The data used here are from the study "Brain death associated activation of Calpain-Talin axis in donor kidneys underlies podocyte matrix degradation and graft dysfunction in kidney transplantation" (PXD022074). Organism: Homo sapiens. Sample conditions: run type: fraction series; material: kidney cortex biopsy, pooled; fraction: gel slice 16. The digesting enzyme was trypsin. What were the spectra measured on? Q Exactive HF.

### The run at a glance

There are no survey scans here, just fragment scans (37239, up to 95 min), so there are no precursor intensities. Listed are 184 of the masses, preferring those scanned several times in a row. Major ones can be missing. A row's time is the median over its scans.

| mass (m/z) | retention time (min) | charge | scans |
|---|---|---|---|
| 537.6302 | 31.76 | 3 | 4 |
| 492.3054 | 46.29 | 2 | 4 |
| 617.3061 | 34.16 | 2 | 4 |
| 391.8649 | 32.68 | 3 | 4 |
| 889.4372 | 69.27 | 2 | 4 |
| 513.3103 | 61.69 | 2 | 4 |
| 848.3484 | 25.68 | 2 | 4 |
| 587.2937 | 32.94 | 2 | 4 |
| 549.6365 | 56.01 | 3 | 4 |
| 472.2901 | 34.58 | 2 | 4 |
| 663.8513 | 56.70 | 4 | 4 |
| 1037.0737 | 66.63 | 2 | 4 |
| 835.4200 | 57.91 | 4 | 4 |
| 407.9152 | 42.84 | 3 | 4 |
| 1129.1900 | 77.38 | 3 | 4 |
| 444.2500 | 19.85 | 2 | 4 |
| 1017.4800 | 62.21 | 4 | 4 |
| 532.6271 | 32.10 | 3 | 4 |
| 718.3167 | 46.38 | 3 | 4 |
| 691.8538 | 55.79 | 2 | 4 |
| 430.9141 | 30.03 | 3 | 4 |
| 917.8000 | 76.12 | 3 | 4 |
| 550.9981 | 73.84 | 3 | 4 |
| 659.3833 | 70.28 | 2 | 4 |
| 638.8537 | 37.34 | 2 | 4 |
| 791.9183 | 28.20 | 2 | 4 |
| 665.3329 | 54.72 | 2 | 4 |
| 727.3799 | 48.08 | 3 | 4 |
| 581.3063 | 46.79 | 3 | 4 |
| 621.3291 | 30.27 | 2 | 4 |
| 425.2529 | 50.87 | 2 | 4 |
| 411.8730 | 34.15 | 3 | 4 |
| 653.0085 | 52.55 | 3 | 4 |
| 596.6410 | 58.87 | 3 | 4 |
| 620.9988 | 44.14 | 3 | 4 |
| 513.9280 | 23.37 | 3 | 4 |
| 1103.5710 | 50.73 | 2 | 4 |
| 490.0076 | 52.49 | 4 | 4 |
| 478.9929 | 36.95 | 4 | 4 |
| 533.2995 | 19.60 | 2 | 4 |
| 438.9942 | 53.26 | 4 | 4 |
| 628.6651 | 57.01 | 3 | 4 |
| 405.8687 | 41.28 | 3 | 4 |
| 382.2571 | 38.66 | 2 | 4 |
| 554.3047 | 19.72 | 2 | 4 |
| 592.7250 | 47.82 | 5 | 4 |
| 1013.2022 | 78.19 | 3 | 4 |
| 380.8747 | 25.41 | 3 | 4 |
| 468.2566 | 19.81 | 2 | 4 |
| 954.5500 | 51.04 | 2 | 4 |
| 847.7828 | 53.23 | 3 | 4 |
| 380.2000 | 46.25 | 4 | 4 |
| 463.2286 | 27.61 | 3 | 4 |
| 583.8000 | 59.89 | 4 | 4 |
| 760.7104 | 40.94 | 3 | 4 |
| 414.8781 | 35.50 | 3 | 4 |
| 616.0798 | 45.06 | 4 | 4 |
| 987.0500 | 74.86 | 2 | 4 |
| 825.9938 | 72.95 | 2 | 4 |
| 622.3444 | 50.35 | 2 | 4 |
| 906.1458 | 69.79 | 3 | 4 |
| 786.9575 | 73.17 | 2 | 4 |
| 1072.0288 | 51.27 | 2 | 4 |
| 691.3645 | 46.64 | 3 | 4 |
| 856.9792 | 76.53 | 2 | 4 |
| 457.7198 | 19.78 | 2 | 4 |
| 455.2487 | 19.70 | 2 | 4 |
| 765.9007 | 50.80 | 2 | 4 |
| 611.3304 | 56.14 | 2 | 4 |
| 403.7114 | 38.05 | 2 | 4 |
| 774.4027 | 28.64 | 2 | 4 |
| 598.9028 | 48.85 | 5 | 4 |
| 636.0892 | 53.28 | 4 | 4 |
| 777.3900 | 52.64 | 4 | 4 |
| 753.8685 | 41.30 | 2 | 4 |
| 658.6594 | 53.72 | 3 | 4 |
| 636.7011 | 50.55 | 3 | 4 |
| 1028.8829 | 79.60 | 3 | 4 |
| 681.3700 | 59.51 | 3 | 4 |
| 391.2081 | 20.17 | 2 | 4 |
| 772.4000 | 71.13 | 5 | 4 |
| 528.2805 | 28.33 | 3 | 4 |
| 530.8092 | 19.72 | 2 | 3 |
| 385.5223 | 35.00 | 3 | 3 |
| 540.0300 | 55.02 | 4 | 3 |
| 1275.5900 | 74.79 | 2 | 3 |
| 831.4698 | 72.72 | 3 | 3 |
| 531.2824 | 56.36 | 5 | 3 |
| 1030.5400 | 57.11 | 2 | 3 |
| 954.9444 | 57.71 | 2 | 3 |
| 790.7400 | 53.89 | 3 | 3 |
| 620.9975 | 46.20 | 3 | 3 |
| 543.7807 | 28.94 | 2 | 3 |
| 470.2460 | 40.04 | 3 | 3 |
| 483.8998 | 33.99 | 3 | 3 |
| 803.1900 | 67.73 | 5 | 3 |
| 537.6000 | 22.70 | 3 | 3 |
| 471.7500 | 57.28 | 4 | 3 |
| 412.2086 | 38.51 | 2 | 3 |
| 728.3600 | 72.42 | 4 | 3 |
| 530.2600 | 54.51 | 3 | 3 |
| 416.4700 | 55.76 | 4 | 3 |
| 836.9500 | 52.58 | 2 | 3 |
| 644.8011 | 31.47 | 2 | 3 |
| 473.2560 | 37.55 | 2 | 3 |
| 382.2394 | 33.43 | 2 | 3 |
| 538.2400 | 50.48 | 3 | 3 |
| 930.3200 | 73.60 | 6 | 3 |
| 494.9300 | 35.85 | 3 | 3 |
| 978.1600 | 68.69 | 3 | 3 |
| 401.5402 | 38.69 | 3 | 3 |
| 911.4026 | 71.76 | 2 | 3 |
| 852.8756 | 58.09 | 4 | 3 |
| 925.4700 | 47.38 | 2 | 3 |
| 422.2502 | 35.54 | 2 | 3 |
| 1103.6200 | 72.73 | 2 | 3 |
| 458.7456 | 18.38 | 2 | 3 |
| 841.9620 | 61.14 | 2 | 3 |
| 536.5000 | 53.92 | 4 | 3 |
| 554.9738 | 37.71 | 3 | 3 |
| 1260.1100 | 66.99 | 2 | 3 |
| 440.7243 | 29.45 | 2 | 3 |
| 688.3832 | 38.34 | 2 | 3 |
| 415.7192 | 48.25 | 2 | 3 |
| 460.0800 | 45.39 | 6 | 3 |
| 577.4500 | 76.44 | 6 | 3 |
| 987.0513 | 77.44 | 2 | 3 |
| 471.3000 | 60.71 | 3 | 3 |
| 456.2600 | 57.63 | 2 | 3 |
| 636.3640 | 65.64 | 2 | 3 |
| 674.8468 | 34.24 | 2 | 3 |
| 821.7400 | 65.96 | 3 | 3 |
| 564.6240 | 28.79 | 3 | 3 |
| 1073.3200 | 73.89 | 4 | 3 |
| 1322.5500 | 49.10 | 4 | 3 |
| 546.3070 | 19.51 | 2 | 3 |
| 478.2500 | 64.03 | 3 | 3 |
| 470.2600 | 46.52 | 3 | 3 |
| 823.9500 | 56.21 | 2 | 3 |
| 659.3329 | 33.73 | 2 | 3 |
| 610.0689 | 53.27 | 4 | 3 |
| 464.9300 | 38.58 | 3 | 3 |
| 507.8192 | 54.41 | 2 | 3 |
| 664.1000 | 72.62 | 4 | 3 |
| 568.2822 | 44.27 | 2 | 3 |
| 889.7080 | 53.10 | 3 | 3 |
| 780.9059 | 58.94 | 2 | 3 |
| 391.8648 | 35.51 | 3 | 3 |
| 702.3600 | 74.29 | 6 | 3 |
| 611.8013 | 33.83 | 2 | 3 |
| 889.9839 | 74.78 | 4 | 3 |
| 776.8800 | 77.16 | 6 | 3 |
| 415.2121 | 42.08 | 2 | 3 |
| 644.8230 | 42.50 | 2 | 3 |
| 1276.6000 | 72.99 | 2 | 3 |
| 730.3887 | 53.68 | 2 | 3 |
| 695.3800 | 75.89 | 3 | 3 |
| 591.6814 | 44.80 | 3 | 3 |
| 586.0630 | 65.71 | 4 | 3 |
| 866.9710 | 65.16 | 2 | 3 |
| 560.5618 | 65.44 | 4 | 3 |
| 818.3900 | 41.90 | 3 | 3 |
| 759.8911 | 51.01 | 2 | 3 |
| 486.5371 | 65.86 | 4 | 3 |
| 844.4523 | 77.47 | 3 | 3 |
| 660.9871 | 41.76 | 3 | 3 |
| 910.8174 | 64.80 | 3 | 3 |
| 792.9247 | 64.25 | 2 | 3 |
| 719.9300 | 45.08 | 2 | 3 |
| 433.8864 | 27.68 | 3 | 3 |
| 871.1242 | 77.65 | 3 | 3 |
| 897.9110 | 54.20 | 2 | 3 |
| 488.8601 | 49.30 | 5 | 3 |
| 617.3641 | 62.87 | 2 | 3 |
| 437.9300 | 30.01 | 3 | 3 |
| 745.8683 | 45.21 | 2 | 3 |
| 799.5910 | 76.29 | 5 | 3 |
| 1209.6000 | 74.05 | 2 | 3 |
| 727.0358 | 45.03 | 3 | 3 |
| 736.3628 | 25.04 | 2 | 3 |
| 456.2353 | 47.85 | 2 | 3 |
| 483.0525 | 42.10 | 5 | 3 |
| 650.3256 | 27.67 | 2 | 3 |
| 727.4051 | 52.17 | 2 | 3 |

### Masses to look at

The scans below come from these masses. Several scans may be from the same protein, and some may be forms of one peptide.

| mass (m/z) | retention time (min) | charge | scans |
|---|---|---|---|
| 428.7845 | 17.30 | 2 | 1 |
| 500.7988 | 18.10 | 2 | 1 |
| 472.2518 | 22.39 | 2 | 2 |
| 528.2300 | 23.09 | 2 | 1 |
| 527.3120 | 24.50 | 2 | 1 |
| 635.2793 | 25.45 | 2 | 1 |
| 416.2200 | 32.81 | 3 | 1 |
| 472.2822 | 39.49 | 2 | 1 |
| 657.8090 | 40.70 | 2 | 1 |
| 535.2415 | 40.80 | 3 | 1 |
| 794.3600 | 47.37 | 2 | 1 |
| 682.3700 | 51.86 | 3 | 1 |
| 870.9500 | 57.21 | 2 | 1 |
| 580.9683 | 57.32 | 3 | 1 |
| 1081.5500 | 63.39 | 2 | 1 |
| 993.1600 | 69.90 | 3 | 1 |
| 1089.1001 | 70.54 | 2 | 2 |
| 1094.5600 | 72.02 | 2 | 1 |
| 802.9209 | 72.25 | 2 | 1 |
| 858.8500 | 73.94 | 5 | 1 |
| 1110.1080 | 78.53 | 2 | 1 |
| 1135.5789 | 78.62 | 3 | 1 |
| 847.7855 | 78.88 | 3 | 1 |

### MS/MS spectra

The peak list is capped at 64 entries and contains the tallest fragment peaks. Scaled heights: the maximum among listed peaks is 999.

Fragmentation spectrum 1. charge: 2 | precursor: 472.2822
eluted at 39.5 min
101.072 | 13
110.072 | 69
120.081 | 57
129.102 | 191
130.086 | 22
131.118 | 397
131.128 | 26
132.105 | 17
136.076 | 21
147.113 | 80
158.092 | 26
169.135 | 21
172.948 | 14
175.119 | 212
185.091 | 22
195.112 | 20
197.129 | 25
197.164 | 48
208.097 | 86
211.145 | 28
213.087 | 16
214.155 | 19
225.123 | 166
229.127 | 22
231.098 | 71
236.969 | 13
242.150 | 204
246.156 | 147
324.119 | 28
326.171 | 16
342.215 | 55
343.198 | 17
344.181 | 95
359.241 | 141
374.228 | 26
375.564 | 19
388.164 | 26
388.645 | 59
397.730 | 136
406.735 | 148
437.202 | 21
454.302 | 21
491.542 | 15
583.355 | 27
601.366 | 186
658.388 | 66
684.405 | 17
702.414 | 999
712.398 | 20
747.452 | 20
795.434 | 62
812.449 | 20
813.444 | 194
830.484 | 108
Likeliest peptide: LQTELLAR, 0.99
Protein: D-aspartate oxidase (DDO, Q99489)
Peak labels: 702.41 -> y6; 175.12 -> y1; 242.15 -> b2; 813.44 -> y7-NH3; 601.37 -> y5; 225.12 -> b2-NH3; 406.74 -> y7-H2O^2+; 246.16 -> y2; 359.24 -> y3; 344.18 -> int. TEL; 231.10 -> int. TE; 342.22 -> y3-NH3; 583.36 -> y5-H2O; 158.09 -> y1-NH3; 229.13 -> y2-NH3; 214.16 -> a2; 684.41 -> y6-H2O; 343.20 -> b3; 326.17 -> b3-NH3; 213.09 -> int. TE-H2O; 101.07 -> imm(Q)

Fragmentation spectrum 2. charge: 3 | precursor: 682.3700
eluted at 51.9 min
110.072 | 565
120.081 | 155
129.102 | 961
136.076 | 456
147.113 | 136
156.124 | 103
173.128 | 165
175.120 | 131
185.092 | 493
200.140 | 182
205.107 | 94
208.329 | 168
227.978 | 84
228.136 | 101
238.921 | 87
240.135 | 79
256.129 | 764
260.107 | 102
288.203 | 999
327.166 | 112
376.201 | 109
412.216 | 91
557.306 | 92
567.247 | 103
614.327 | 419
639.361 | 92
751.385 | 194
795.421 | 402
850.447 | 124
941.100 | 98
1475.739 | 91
Likeliest peptide: none found

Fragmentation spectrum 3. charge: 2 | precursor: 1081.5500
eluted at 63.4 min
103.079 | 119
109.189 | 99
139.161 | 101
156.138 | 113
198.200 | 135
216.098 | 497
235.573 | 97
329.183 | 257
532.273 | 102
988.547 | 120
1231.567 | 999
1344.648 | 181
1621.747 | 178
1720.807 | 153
Likeliest peptide: TNLIVNYLPQNMTQDELR, 0.90
Protein: ELAV-like protein 1 (ELAVL1, Q15717)
Peak labels: 1231.57 -> y10; 216.10 -> b2; 329.18 -> b3; 1344.65 -> y11; 1621.75 -> y13; 1720.81 -> y14; 532.27 -> y4

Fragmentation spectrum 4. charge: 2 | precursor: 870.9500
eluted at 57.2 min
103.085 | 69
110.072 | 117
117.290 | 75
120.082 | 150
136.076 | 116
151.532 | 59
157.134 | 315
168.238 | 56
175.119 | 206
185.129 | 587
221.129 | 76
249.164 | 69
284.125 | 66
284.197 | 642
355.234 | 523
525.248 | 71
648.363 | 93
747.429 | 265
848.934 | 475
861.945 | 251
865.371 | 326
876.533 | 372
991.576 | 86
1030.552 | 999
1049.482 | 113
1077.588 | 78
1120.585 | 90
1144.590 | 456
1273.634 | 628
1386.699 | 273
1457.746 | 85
Likeliest peptide: TFTRDEDLAVFLASR, 0.90
Protein: Protein amnionless (AMN, Q9BXJ7)
Peak labels: 876.53 -> y8; 865.37 -> b7; 861.95 -> prec-H2O^2+; 175.12 -> y1; 120.08 -> imm(F); 1049.48 -> b9; 1120.59 -> y10; 991.58 -> y9; 221.13 -> a2; 525.25 -> b9^2+
Further peaks fit a co-eluting peptide: AIVAIENPADVSVISSR/2 at m/z 870.98, with 185.13 -> b2; 284.20 -> b3; 355.23 -> b4; 648.36 -> y6; 1030.55 -> y10; 1144.59 -> y11; 1273.63 -> y12

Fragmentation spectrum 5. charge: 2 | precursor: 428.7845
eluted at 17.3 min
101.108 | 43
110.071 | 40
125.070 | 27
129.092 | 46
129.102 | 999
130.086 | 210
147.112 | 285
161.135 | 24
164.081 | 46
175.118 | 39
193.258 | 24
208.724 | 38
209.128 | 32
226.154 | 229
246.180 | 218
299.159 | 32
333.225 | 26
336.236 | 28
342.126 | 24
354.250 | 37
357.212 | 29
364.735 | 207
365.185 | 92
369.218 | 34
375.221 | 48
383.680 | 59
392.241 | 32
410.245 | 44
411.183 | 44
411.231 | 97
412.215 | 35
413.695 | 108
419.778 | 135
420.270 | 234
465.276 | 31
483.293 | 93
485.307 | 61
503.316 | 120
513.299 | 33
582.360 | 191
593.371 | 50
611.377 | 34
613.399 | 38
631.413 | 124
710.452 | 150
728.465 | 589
Likeliest peptide: KPKKEVK, 0.99
Protein: Large ribosomal subunit protein uL18 (RPL5, P46777)
Peak labels: 129.10 -> y1-H2O; 728.47 -> y6; 147.11 -> y1; 420.27 -> prec-NH3^2+; 226.15 -> b2; 246.18 -> y2; 130.09 -> y1-NH3; 364.74 -> y6^2+; 582.36 -> int. PKKEV; 710.45 -> b6; 419.78 -> prec-H2O^2+; 631.41 -> y5; 503.32 -> y4; 483.29 -> int. PKKE; 485.31 -> y4-H2O; 593.37 -> b5-H2O; 375.22 -> y3; 101.11 -> a1; 613.40 -> y5-H2O; 354.25 -> b3; 209.13 -> b2-NH3; 357.21 -> y3-H2O; 336.24 -> b3-H2O

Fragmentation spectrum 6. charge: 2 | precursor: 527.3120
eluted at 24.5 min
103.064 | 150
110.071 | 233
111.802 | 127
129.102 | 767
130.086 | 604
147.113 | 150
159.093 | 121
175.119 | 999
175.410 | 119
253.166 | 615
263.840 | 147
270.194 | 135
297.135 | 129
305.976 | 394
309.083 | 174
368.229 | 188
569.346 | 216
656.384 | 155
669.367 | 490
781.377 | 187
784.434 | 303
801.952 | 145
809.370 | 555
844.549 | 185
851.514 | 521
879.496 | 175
Likeliest peptide: IRQSPSPLR, 0.99
Protein: PDZ and LIM domain protein 2 (PDLIM2, Q96JY6)
Peak labels: 175.12 -> y1; 253.17 -> b2-NH3; 851.51 -> a8; 669.37 -> b6; 784.43 -> y7; 569.35 -> y5; 368.23 -> y3-NH3; 879.50 -> b8; 656.38 -> y6; 270.19 -> b2

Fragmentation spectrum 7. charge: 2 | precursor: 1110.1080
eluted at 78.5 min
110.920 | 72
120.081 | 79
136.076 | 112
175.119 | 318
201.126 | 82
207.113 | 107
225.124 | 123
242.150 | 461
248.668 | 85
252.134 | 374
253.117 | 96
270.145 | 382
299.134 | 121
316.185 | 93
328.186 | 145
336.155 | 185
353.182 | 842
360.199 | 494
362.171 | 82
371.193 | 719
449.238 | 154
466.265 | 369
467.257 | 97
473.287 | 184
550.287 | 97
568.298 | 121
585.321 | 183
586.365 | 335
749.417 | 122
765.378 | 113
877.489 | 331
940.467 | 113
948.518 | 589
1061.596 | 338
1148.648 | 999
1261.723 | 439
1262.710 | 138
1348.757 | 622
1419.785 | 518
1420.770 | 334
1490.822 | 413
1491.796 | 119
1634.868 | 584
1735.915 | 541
Likeliest peptide: [+42.0106]-QVTITGSAASISLAQYLINAR, 0.85
Protein: Poly(rC)-binding protein 1 (PCBP1, Q15365)
Peak labels: 1148.65 -> y10; 353.18 -> b3-H2O; 371.19 -> b3; 1348.76 -> y12; 948.52 -> y8; 1634.87 -> y16; 1735.92 -> y17; 1419.79 -> y13; 360.20 -> y3; 242.15 -> a2; 1261.72 -> y11; 1490.82 -> y14; 270.15 -> b2; 252.13 -> b2-H2O; 466.27 -> b4-H2O; 1061.60 -> y9; 586.37 -> y5; 877.49 -> y7; 175.12 -> y1; 473.29 -> y4; 585.32 -> b5; 749.42 -> y6; 568.30 -> b5-NH3; 940.47 -> b10-H2O; 136.08 -> imm(Y); 467.26 -> b4-NH3; 253.12 -> b2-NH3; 316.19 -> int. TIT

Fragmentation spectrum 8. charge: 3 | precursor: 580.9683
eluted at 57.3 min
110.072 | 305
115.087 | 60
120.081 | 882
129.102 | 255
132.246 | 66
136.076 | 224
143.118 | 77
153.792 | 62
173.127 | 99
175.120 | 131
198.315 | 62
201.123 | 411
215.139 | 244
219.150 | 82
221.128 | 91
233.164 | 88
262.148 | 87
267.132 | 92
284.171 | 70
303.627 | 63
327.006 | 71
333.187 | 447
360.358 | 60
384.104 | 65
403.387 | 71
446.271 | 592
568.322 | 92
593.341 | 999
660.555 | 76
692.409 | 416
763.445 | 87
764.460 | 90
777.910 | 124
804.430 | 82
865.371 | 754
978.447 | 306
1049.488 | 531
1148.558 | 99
Same neutral mass as scan 4, at another charge and at about the same time. Recurring here: that scan's b7, b9 and y1.
Likeliest peptide: TFTRDEDLAVFLASR, 0.99
Protein: Protein amnionless (AMN, Q9BXJ7)
Peak labels: 593.34 -> y5; 120.08 -> imm(F); 865.37 -> b7; 446.27 -> y4; 1049.49 -> b9; 333.19 -> y3; 692.41 -> y6; 978.45 -> b8; 175.12 -> y1; 1148.56 -> b10; 221.13 -> a2; 262.15 -> y2; 763.45 -> y7

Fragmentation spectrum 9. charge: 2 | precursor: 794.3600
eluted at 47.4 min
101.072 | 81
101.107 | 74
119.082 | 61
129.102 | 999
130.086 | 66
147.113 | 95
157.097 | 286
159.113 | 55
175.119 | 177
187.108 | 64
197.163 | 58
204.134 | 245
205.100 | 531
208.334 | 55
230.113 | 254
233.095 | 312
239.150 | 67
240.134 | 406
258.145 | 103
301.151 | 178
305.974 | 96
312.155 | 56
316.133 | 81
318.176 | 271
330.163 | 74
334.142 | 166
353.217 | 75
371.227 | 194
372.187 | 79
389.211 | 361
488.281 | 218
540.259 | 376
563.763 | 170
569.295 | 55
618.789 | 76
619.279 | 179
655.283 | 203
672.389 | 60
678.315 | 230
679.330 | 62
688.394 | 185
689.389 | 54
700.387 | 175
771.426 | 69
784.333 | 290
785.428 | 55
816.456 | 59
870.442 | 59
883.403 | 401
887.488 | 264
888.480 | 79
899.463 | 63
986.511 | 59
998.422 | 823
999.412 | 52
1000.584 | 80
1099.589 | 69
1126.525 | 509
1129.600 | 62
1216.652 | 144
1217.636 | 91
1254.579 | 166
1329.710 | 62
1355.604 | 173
Likeliest peptide: TMTQKDVEDMFSR, 0.99
Protein: ELAV-like protein 1 (ELAVL1, Q15717)
Peak labels: 998.42 -> y8; 205.10 -> a2; 1126.53 -> y9; 883.40 -> y7; 540.26 -> y4; 233.10 -> b2; 784.33 -> y6; 230.11 -> int. TQ; 678.32 -> y11^2+; 655.28 -> y5; 619.28 -> y10-NH3^2+; 175.12 -> y1; 563.76 -> y9^2+; 334.14 -> b3; 1254.58 -> y10; 101.07 -> imm(Q); 316.13 -> b3-H2O; 372.19 -> int. QKD; 618.79 -> y10-H2O^2+; 101.11 -> imm(K)
Further peaks fit a co-eluting peptide: KELSEIAQSIVANGK/2 at m/z 793.94, with 147.11 -> y1; 204.13 -> y2; 258.15 -> b2; 318.18 -> y3; 371.23 -> b3; 389.21 -> y4; 488.28 -> y5; 688.39 -> y7; 700.39 -> b6; 771.43 -> b7; 816.46 -> y8; 887.49 -> y9; 986.51 -> b9; 1000.58 -> y10; 1216.65 -> y12

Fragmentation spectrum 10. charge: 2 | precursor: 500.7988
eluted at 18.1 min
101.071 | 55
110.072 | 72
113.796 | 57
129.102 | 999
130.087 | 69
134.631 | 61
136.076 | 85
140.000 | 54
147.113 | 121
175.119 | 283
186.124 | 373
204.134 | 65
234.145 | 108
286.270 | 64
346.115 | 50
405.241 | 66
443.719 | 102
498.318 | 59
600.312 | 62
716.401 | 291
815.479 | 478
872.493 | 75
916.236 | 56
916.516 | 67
Likeliest peptide: GKVGRPTASK, 0.90
Peak labels: 129.10 -> y1-H2O; 815.48 -> y8; 186.12 -> b2; 716.40 -> y7; 147.11 -> y1; 234.15 -> y2; 130.09 -> y1-NH3; 498.32 -> b5

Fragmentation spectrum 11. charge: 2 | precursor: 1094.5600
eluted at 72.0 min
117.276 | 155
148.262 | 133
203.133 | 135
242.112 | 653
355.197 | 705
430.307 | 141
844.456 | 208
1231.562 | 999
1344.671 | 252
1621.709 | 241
Likeliest peptide: [+26.0157]-TNLIVNYLPQNMTQDELR, 0.35
Protein: ELAV-like protein 1 (ELAVL1, Q15717), if the peptide is right
Peak labels: 1231.56 -> y10; 355.20 -> b3; 242.11 -> b2; 1344.67 -> y11; 844.46 -> b7

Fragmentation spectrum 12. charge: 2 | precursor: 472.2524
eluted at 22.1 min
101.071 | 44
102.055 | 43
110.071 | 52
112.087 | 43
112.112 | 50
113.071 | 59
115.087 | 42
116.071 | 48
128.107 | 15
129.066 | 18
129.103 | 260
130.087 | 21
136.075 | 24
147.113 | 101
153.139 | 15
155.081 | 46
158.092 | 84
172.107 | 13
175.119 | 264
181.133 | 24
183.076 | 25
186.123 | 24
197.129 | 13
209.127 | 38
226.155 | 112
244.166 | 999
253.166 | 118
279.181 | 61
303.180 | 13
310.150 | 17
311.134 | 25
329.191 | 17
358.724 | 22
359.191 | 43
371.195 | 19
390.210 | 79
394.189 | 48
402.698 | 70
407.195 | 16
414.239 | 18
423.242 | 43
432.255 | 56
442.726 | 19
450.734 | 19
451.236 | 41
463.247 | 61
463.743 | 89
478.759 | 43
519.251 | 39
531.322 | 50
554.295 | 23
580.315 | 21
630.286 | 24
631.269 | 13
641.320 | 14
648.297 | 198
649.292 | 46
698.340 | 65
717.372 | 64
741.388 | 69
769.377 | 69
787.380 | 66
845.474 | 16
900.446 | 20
Likeliest peptide: [+26.0157]-IREESGAR, 0.80
Protein: Poly(rC)-binding protein 1 (PCBP1, Q15365), if the peptide is right
Peak labels: 175.12 -> y1; 648.30 -> y6; 463.74 -> prec-NH3^2+; 158.09 -> y1-NH3; 390.21 -> y4; 402.70 -> y7^2+; 741.39 -> a7; 769.38 -> b7; 787.38 -> y7-NH3; 698.34 -> b6; 463.25 -> prec-H2O^2+; 279.18 -> b2-NH3; 112.11 -> a1; 394.19 -> y7-NH3^2+; 112.09 -> imm(R-NH3); 102.06 -> imm(E); 519.25 -> y5; 630.29 -> y6-H2O; 554.30 -> b4; 641.32 -> b5; 303.18 -> y3; 631.27 -> y6-NH3

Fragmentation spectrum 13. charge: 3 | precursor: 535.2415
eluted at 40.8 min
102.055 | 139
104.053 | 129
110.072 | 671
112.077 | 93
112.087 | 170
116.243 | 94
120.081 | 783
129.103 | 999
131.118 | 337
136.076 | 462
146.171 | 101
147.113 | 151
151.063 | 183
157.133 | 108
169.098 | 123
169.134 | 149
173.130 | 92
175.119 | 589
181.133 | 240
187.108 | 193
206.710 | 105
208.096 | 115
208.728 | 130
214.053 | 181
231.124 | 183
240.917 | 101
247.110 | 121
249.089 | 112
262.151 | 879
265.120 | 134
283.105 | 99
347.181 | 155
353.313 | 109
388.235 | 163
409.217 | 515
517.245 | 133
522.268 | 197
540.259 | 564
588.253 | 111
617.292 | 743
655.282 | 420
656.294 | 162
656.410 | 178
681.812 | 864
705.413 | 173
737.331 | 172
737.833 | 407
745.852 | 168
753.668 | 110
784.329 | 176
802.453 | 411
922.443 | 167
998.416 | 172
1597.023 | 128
Against scan 9, the neutral mass is about 16.00 Da heavier. The peaks in common include scan 9's y1, y4, y5, y6 and y8. Shifted by that mass: scan 9's b2 to 249.09.
Likeliest peptide: TM[+15.9949]TQKDVEDMFSR, 0.99
Protein: ELAV-like protein 1 (ELAVL1, Q15717)
Peak labels: 262.15 -> y2; 120.08 -> imm(F); 175.12 -> y1; 540.26 -> y4; 409.22 -> y3; 655.28 -> y5; 784.33 -> y6; 998.42 -> y8; 112.09 -> imm(R-NH3); 102.06 -> imm(E); 104.05 -> imm(M); 249.09 -> b2

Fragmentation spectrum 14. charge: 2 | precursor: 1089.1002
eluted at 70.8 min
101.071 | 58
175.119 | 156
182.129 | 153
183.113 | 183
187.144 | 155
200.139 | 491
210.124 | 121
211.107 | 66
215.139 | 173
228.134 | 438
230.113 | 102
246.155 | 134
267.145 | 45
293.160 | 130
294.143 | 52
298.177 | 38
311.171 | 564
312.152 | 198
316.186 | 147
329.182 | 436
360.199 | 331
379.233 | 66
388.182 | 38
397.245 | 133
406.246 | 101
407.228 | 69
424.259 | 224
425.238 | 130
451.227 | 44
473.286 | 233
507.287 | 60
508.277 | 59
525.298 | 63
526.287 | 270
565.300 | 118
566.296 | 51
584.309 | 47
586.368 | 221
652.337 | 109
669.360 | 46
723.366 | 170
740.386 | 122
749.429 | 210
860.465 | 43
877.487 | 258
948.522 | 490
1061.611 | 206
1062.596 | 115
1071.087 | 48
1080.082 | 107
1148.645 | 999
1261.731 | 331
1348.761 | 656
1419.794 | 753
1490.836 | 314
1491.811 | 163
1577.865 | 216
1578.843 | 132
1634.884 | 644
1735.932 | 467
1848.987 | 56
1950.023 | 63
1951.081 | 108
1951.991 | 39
Against scan 7, the neutral mass is about 42.02 Da lighter. Shared peaks include that scan's y9, y10, y11, y12, y13, y14, y16 and y17. Moved by the same mass: scan 7's b2 to 228.13, b3 to 329.18.
Likeliest peptide: QVTITGSAASISLAQYLINAR, 0.99
Protein: Poly(rC)-binding protein 1 (PCBP1, Q15365)
Peak labels: 1148.65 -> y10; 1419.79 -> y13; 1348.76 -> y12; 1634.88 -> y16; 311.17 -> b3-H2O; 200.14 -> a2; 948.52 -> y8; 1735.93 -> y17; 228.13 -> b2; 329.18 -> b3; 360.20 -> y3; 1261.73 -> y11; 1490.84 -> y14; 526.29 -> b5-NH3; 877.49 -> y7; 473.29 -> y4; 424.26 -> b4-H2O; 586.37 -> y5; 1577.87 -> y15; 749.43 -> y6; 1061.61 -> y9; 312.15 -> b3-NH3; 215.14 -> int. TI; 175.12 -> y1; 187.14 -> int. TI-CO; 316.19 -> int. TIT; 246.16 -> y2; 425.24 -> b4-NH3; 740.39 -> b8-H2O; 210.12 -> b2-H2O; 1080.08 -> prec-H2O^2+; 230.11 -> int. SAA; 211.11 -> b2-NH3; 525.30 -> b5-H2O; 101.07 -> a1; 669.36 -> b7-H2O; 860.47 -> y7-NH3; 298.18 -> int. TIT-H2O

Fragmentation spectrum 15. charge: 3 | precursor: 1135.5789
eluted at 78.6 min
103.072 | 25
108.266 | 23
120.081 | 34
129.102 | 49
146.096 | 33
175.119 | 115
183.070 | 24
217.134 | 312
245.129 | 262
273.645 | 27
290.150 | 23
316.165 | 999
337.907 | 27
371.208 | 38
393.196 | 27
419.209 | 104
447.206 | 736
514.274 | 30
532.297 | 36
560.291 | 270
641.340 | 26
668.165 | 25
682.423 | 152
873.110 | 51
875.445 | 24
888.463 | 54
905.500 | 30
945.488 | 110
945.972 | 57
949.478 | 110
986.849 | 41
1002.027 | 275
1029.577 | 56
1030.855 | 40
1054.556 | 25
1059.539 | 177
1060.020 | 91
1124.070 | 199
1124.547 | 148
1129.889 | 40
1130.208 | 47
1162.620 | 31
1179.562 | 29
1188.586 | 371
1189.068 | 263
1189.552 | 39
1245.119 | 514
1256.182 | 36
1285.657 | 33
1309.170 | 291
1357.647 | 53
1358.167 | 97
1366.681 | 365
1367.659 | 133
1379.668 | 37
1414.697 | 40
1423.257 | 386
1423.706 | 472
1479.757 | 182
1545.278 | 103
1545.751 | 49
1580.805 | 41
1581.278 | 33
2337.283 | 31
Likeliest peptide: [+26.0157]-AFAMIIDKLEEDINSSMTNSTAASRPPVTLR, 0.85
Protein: Poly(rC)-binding protein 1 (PCBP1, Q15365)
Peak labels: 316.17 -> b3; 447.21 -> b4; 1245.12 -> y23^2+; 1188.59 -> y22^2+; 1366.68 -> y25^2+; 217.13 -> a2; 1309.17 -> y24^2+; 1002.03 -> y19^2+; 560.29 -> b5; 245.13 -> b2; 1124.07 -> y21^2+; 1479.76 -> y27^2+; 1059.54 -> y20^2+; 682.42 -> y6; 175.12 -> y1; 945.49 -> y18^2+; 419.21 -> a4; 1545.28 -> y28^2+; 1358.17 -> y25-NH3^2+; 1029.58 -> b9; 888.46 -> y17^2+; 1580.81 -> y29^2+; 1414.70 -> y26-NH3^2+; 1129.89 -> prec-NH3^3+; 532.30 -> a5; 120.08 -> imm(F); 1179.56 -> y22-H2O^2+

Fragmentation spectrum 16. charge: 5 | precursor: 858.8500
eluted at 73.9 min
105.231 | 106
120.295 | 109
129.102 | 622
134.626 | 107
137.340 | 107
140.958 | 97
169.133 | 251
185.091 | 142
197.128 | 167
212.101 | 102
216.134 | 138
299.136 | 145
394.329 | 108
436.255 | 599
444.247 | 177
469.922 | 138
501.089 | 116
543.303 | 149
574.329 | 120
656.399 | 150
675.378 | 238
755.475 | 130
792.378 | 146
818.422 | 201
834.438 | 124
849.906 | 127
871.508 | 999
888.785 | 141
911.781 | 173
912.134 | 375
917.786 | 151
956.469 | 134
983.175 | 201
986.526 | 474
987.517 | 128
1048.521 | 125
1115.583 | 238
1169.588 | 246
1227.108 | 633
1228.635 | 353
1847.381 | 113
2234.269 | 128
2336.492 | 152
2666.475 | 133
Likeliest peptide: unknown

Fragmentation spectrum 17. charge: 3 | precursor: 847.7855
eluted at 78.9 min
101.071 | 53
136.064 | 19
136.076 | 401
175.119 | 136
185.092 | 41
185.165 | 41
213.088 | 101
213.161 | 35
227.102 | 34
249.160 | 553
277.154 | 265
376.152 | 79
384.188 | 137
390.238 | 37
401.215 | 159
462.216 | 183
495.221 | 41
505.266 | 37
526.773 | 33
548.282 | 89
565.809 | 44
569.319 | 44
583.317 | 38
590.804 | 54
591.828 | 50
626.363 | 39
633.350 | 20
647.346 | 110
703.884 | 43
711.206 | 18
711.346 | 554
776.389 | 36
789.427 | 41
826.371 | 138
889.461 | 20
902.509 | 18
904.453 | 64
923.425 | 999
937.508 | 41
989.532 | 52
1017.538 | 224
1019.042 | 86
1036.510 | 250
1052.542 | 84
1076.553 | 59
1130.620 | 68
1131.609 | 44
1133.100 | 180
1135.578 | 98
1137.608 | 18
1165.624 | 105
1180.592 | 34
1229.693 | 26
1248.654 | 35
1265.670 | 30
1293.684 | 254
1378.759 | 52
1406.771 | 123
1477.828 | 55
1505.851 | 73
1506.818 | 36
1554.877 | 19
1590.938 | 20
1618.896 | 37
Likeliest peptide: YILDYLRDLQLVLPDYFPER, 0.99
Protein: BTB/POZ domain-containing protein KCTD12 (KCTD12, Q96CX2)
Peak labels: 923.43 -> y7; 711.35 -> y5; 249.16 -> a2; 136.08 -> imm(Y); 277.15 -> b2; 1293.68 -> b10; 1036.51 -> y8; 462.22 -> y7^2+; 1133.10 -> y18^2+; 401.22 -> y3; 826.37 -> y6; 384.19 -> y3-NH3; 175.12 -> y1; 1406.77 -> b11; 647.35 -> b10^2+; 1165.62 -> b9; 213.09 -> int. PD; 1135.58 -> y9; 548.28 -> y4; 1019.04 -> y16^2+; 1052.54 -> b8; 376.15 -> int. PDY; 1076.55 -> y17^2+; 101.07 -> imm(Q); 703.88 -> b11^2+; 937.51 -> b7; 185.17 -> int. LV-CO; 185.09 -> int. PD-CO; 583.32 -> b9^2+; 505.27 -> b4; 390.24 -> b3; 213.16 -> int. LV; 1248.65 -> y10; 227.10 -> int. PE; 526.77 -> b8^2+

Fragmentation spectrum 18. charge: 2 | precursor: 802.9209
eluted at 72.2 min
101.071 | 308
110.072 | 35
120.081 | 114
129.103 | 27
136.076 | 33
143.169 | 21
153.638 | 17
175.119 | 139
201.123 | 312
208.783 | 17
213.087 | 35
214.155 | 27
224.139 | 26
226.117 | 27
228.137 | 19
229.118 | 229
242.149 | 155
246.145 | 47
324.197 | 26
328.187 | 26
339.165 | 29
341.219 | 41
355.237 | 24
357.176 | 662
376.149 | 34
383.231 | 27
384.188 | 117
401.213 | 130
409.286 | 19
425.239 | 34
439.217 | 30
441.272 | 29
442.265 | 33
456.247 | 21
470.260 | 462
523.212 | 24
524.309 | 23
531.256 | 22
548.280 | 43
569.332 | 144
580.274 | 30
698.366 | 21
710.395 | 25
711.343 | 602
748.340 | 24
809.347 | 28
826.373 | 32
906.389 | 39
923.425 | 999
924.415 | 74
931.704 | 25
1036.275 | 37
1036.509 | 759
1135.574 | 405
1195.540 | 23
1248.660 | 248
Compared with scan 17, this peptide measures about 936.51 Da lighter. Shared peaks include scan 17's y3, y4, y5, y6, y7, y8, y9 and y10. Shifted by that mass: that scan's b9 to 229.12 (b2 here), b10 to 357.18 (b3 here), b11 to 470.26 (b4 here).
Likeliest peptide: DLQLVLPDYFPER, 0.99
Protein: BTB/POZ domain-containing protein KCTD12 (KCTD12, Q96CX2)
Peak labels: 923.43 -> y7; 1036.51 -> y8; 357.18 -> b3; 711.34 -> y5; 470.26 -> b4; 1135.57 -> y9; 201.12 -> a2; 101.07 -> imm(Q); 1248.66 -> y10; 229.12 -> b2; 242.15 -> int. LQ; 569.33 -> b5; 175.12 -> y1; 401.21 -> y3; 384.19 -> y3-NH3; 120.08 -> imm(F); 548.28 -> y4; 341.22 -> int. QLV; 906.39 -> y7-NH3; 213.09 -> int. PD; 376.15 -> int. PDY; 425.24 -> int. VLPD; 442.27 -> a4; 136.08 -> imm(Y); 826.37 -> y6; 339.17 -> b3-H2O; 809.35 -> y6-NH3; 214.16 -> int. LQ-CO; 531.26 -> y4-NH3

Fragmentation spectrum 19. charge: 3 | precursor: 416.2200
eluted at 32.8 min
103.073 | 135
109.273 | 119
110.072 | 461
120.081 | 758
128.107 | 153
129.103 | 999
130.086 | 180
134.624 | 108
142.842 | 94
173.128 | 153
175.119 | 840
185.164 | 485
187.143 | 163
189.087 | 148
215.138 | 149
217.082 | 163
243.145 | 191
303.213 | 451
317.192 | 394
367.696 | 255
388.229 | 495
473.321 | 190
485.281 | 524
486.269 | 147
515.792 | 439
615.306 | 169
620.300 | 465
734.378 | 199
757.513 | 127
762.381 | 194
Likeliest peptide: SELREFPAAAR, 0.90
Protein: Bifunctional peptidase and (3S)-lysyl hydroxylase JMJD7 (JMJD7, P0C870) (or a close relative)
Peak labels: 175.12 -> y1; 120.08 -> imm(F); 485.28 -> y5; 388.23 -> y4; 515.79 -> y9^2+; 317.19 -> y3; 734.38 -> a6; 762.38 -> b6; 243.15 -> y5^2+; 615.31 -> b5; 217.08 -> b2; 189.09 -> a2; 486.27 -> b4

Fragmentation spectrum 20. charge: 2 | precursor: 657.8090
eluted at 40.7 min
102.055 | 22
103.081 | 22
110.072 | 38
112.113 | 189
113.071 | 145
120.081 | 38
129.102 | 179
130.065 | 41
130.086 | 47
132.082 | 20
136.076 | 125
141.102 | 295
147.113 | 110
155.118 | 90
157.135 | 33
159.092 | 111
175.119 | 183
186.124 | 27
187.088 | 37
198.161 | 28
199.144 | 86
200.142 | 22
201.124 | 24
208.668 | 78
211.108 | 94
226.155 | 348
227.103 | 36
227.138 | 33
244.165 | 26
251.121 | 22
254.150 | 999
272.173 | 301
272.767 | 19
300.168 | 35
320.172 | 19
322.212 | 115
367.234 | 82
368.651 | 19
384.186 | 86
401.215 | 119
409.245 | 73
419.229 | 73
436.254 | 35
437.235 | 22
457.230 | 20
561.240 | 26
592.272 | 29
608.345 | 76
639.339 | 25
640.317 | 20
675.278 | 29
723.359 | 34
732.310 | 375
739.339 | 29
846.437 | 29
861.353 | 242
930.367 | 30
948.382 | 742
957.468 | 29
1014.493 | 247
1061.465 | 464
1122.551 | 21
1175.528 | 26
Likeliest peptide: [+26.0157]-INISEGNC[+57.0215]PER, 0.85
Protein: Poly(rC)-binding protein 1 (PCBP1, Q15365) (or a close relative)
Peak labels: 254.15 -> b2; 948.38 -> y8; 1061.47 -> y9; 732.31 -> y6; 226.16 -> a2; 861.35 -> y7; 112.11 -> a1; 175.12 -> y1; 401.22 -> y3; 384.19 -> y3-NH3; 367.23 -> b3; 227.10 -> int. PE; 436.25 -> b4-H2O; 930.37 -> y8-H2O; 675.28 -> y5; 561.24 -> y4; 201.12 -> int. IS; 102.06 -> imm(E); 437.24 -> b4-NH3

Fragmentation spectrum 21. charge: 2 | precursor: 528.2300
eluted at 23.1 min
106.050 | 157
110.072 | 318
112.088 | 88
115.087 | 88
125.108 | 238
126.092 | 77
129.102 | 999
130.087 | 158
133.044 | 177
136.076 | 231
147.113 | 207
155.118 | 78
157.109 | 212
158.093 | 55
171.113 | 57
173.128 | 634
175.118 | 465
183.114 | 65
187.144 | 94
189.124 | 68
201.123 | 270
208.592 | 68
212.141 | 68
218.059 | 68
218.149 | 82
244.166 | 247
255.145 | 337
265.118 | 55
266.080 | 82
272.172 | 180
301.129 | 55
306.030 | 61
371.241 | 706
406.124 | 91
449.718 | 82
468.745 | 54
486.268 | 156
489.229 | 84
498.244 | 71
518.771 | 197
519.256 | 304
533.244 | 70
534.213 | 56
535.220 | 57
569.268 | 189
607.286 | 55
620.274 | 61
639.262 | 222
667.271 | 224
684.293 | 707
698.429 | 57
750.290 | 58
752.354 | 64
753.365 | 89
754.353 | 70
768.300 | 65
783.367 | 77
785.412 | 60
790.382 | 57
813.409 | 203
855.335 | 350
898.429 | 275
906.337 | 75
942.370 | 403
Likeliest peptide: LSSEKGMGC[+57.0215]S, 0.99
Protein: Poly(rC)-binding protein 1 (PCBP1, Q15365)
Peak labels: 173.13 -> a2; 942.37 -> y9; 855.34 -> y8; 201.12 -> b2; 639.26 -> y6; 133.04 -> imm(C(cam)); 106.05 -> y1; 406.12 -> int. GMGC[+57.0215]; 266.08 -> y2; 183.11 -> b2-H2O; 768.30 -> y7; 750.29 -> y7-H2O; 790.38 -> b8

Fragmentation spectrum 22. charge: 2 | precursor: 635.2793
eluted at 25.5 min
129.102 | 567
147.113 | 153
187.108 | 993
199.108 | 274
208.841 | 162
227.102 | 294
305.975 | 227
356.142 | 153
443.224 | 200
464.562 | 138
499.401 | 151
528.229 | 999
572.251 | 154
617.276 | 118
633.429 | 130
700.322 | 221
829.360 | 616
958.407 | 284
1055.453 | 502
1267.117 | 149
Likeliest peptide: DVPEEQEHMR, 0.99
Protein: 1-acyl-sn-glycerol-3-phosphate acyltransferase epsilon (AGPAT5, Q9NUQ2)
Peak labels: 528.23 -> y8^2+; 187.11 -> a2; 829.36 -> y6; 1055.45 -> y8; 227.10 -> int. PE; 958.41 -> y7; 199.11 -> int. PE-CO; 700.32 -> y5; 443.22 -> y3; 572.25 -> y4; 356.14 -> int. PEE

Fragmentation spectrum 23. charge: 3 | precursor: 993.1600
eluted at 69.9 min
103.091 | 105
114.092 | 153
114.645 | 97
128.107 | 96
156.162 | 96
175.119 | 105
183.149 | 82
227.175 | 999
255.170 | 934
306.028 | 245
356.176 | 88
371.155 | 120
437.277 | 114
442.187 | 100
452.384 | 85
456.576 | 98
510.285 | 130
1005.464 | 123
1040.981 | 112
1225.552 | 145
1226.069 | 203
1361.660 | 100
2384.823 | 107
Likeliest peptide: LLALNPDAVELFKKANAM[+15.9949]LDEDEDER with an M+2 precursor, 0.40; or LLALN[+0.9840]PDAVELFKKANAM[+15.9949]LDEDEDER with an M+1 precursor, 0.15
Protein: Ubiquitin-associated domain-containing protein 1 (UBAC1, Q9BSL1), if the peptide is right
Peak labels for the leading candidate: 227.18 -> b2; 1226.07 -> y21^2+; 175.12 -> y1

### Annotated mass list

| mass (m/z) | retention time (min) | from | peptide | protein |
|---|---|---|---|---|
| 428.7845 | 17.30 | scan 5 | KPKKEVK | RPL5 |
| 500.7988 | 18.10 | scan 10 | GKVGRPTASK | - |
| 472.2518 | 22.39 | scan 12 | [+26.0157]-IREESGAR (uncertain) | PCBP1, if the peptide is right |
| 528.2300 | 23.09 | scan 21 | LSSEKGMGC[+57.0215]S | PCBP1 |
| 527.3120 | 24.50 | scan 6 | IRQSPSPLR | PDLIM2 |
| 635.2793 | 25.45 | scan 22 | DVPEEQEHMR | AGPAT5 |
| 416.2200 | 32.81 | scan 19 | SELREFPAAAR | JMJD7 (or a close relative) |
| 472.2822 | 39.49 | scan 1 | LQTELLAR | DDO |
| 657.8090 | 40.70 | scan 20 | [+26.0157]-INISEGNC[+57.0215]PER | PCBP1 (or a close relative) |
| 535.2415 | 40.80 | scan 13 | TM[+15.9949]TQKDVEDMFSR | ELAVL1 |
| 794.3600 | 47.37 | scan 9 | TMTQKDVEDMFSR | ELAVL1 |
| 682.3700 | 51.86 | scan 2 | unlabelled | - |
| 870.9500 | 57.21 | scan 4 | TFTRDEDLAVFLASR | AMN |
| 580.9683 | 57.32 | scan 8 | TFTRDEDLAVFLASR | AMN |
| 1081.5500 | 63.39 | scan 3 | TNLIVNYLPQNMTQDELR | ELAVL1 |
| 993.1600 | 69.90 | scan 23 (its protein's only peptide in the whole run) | LLALNPDAVELFKKANAM[+15.9949]LDEDEDER with an M+2 precursor (only a guess) | UBAC1, if the peptide is right (rests on one peptide) |
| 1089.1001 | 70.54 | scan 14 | QVTITGSAASISLAQYLINAR | PCBP1 |
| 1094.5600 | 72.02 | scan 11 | [+26.0157]-TNLIVNYLPQNMTQDELR (only a guess) | ELAVL1, if the peptide is right |
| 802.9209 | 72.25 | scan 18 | DLQLVLPDYFPER | KCTD12 |
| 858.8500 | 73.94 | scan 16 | unlabelled | - |
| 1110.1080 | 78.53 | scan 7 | [+42.0106]-QVTITGSAASISLAQYLINAR | PCBP1 |
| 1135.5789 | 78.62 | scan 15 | [+26.0157]-AFAMIIDKLEEDINSSMTNSTAASRPPVTLR | PCBP1 |
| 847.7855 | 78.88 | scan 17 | YILDYLRDLQLVLPDYFPER | KCTD12 |

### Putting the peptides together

- Scans 3, 9 and 13: 2 peptides of ELAV-like protein 1 (ELAVL1, Q15717). These scans cover residues 20-37 and 116-128 of its 326 residues. Scan 11 may belong here too.
- Scans 7, 14, 15, 20 and 21: 4 peptides of Poly(rC)-binding protein 1 (PCBP1, Q15365). These scans cover residues 47-57, 71-101 and 326-356 of its 356 residues. 1 of the peptides could also come from a close relative. Scan 12 may belong here too.
- Scans 17 and 18: 2 peptides of BTB/POZ domain-containing protein KCTD12 (KCTD12, Q96CX2). These scans cover residues 91-110 of its 325 residues.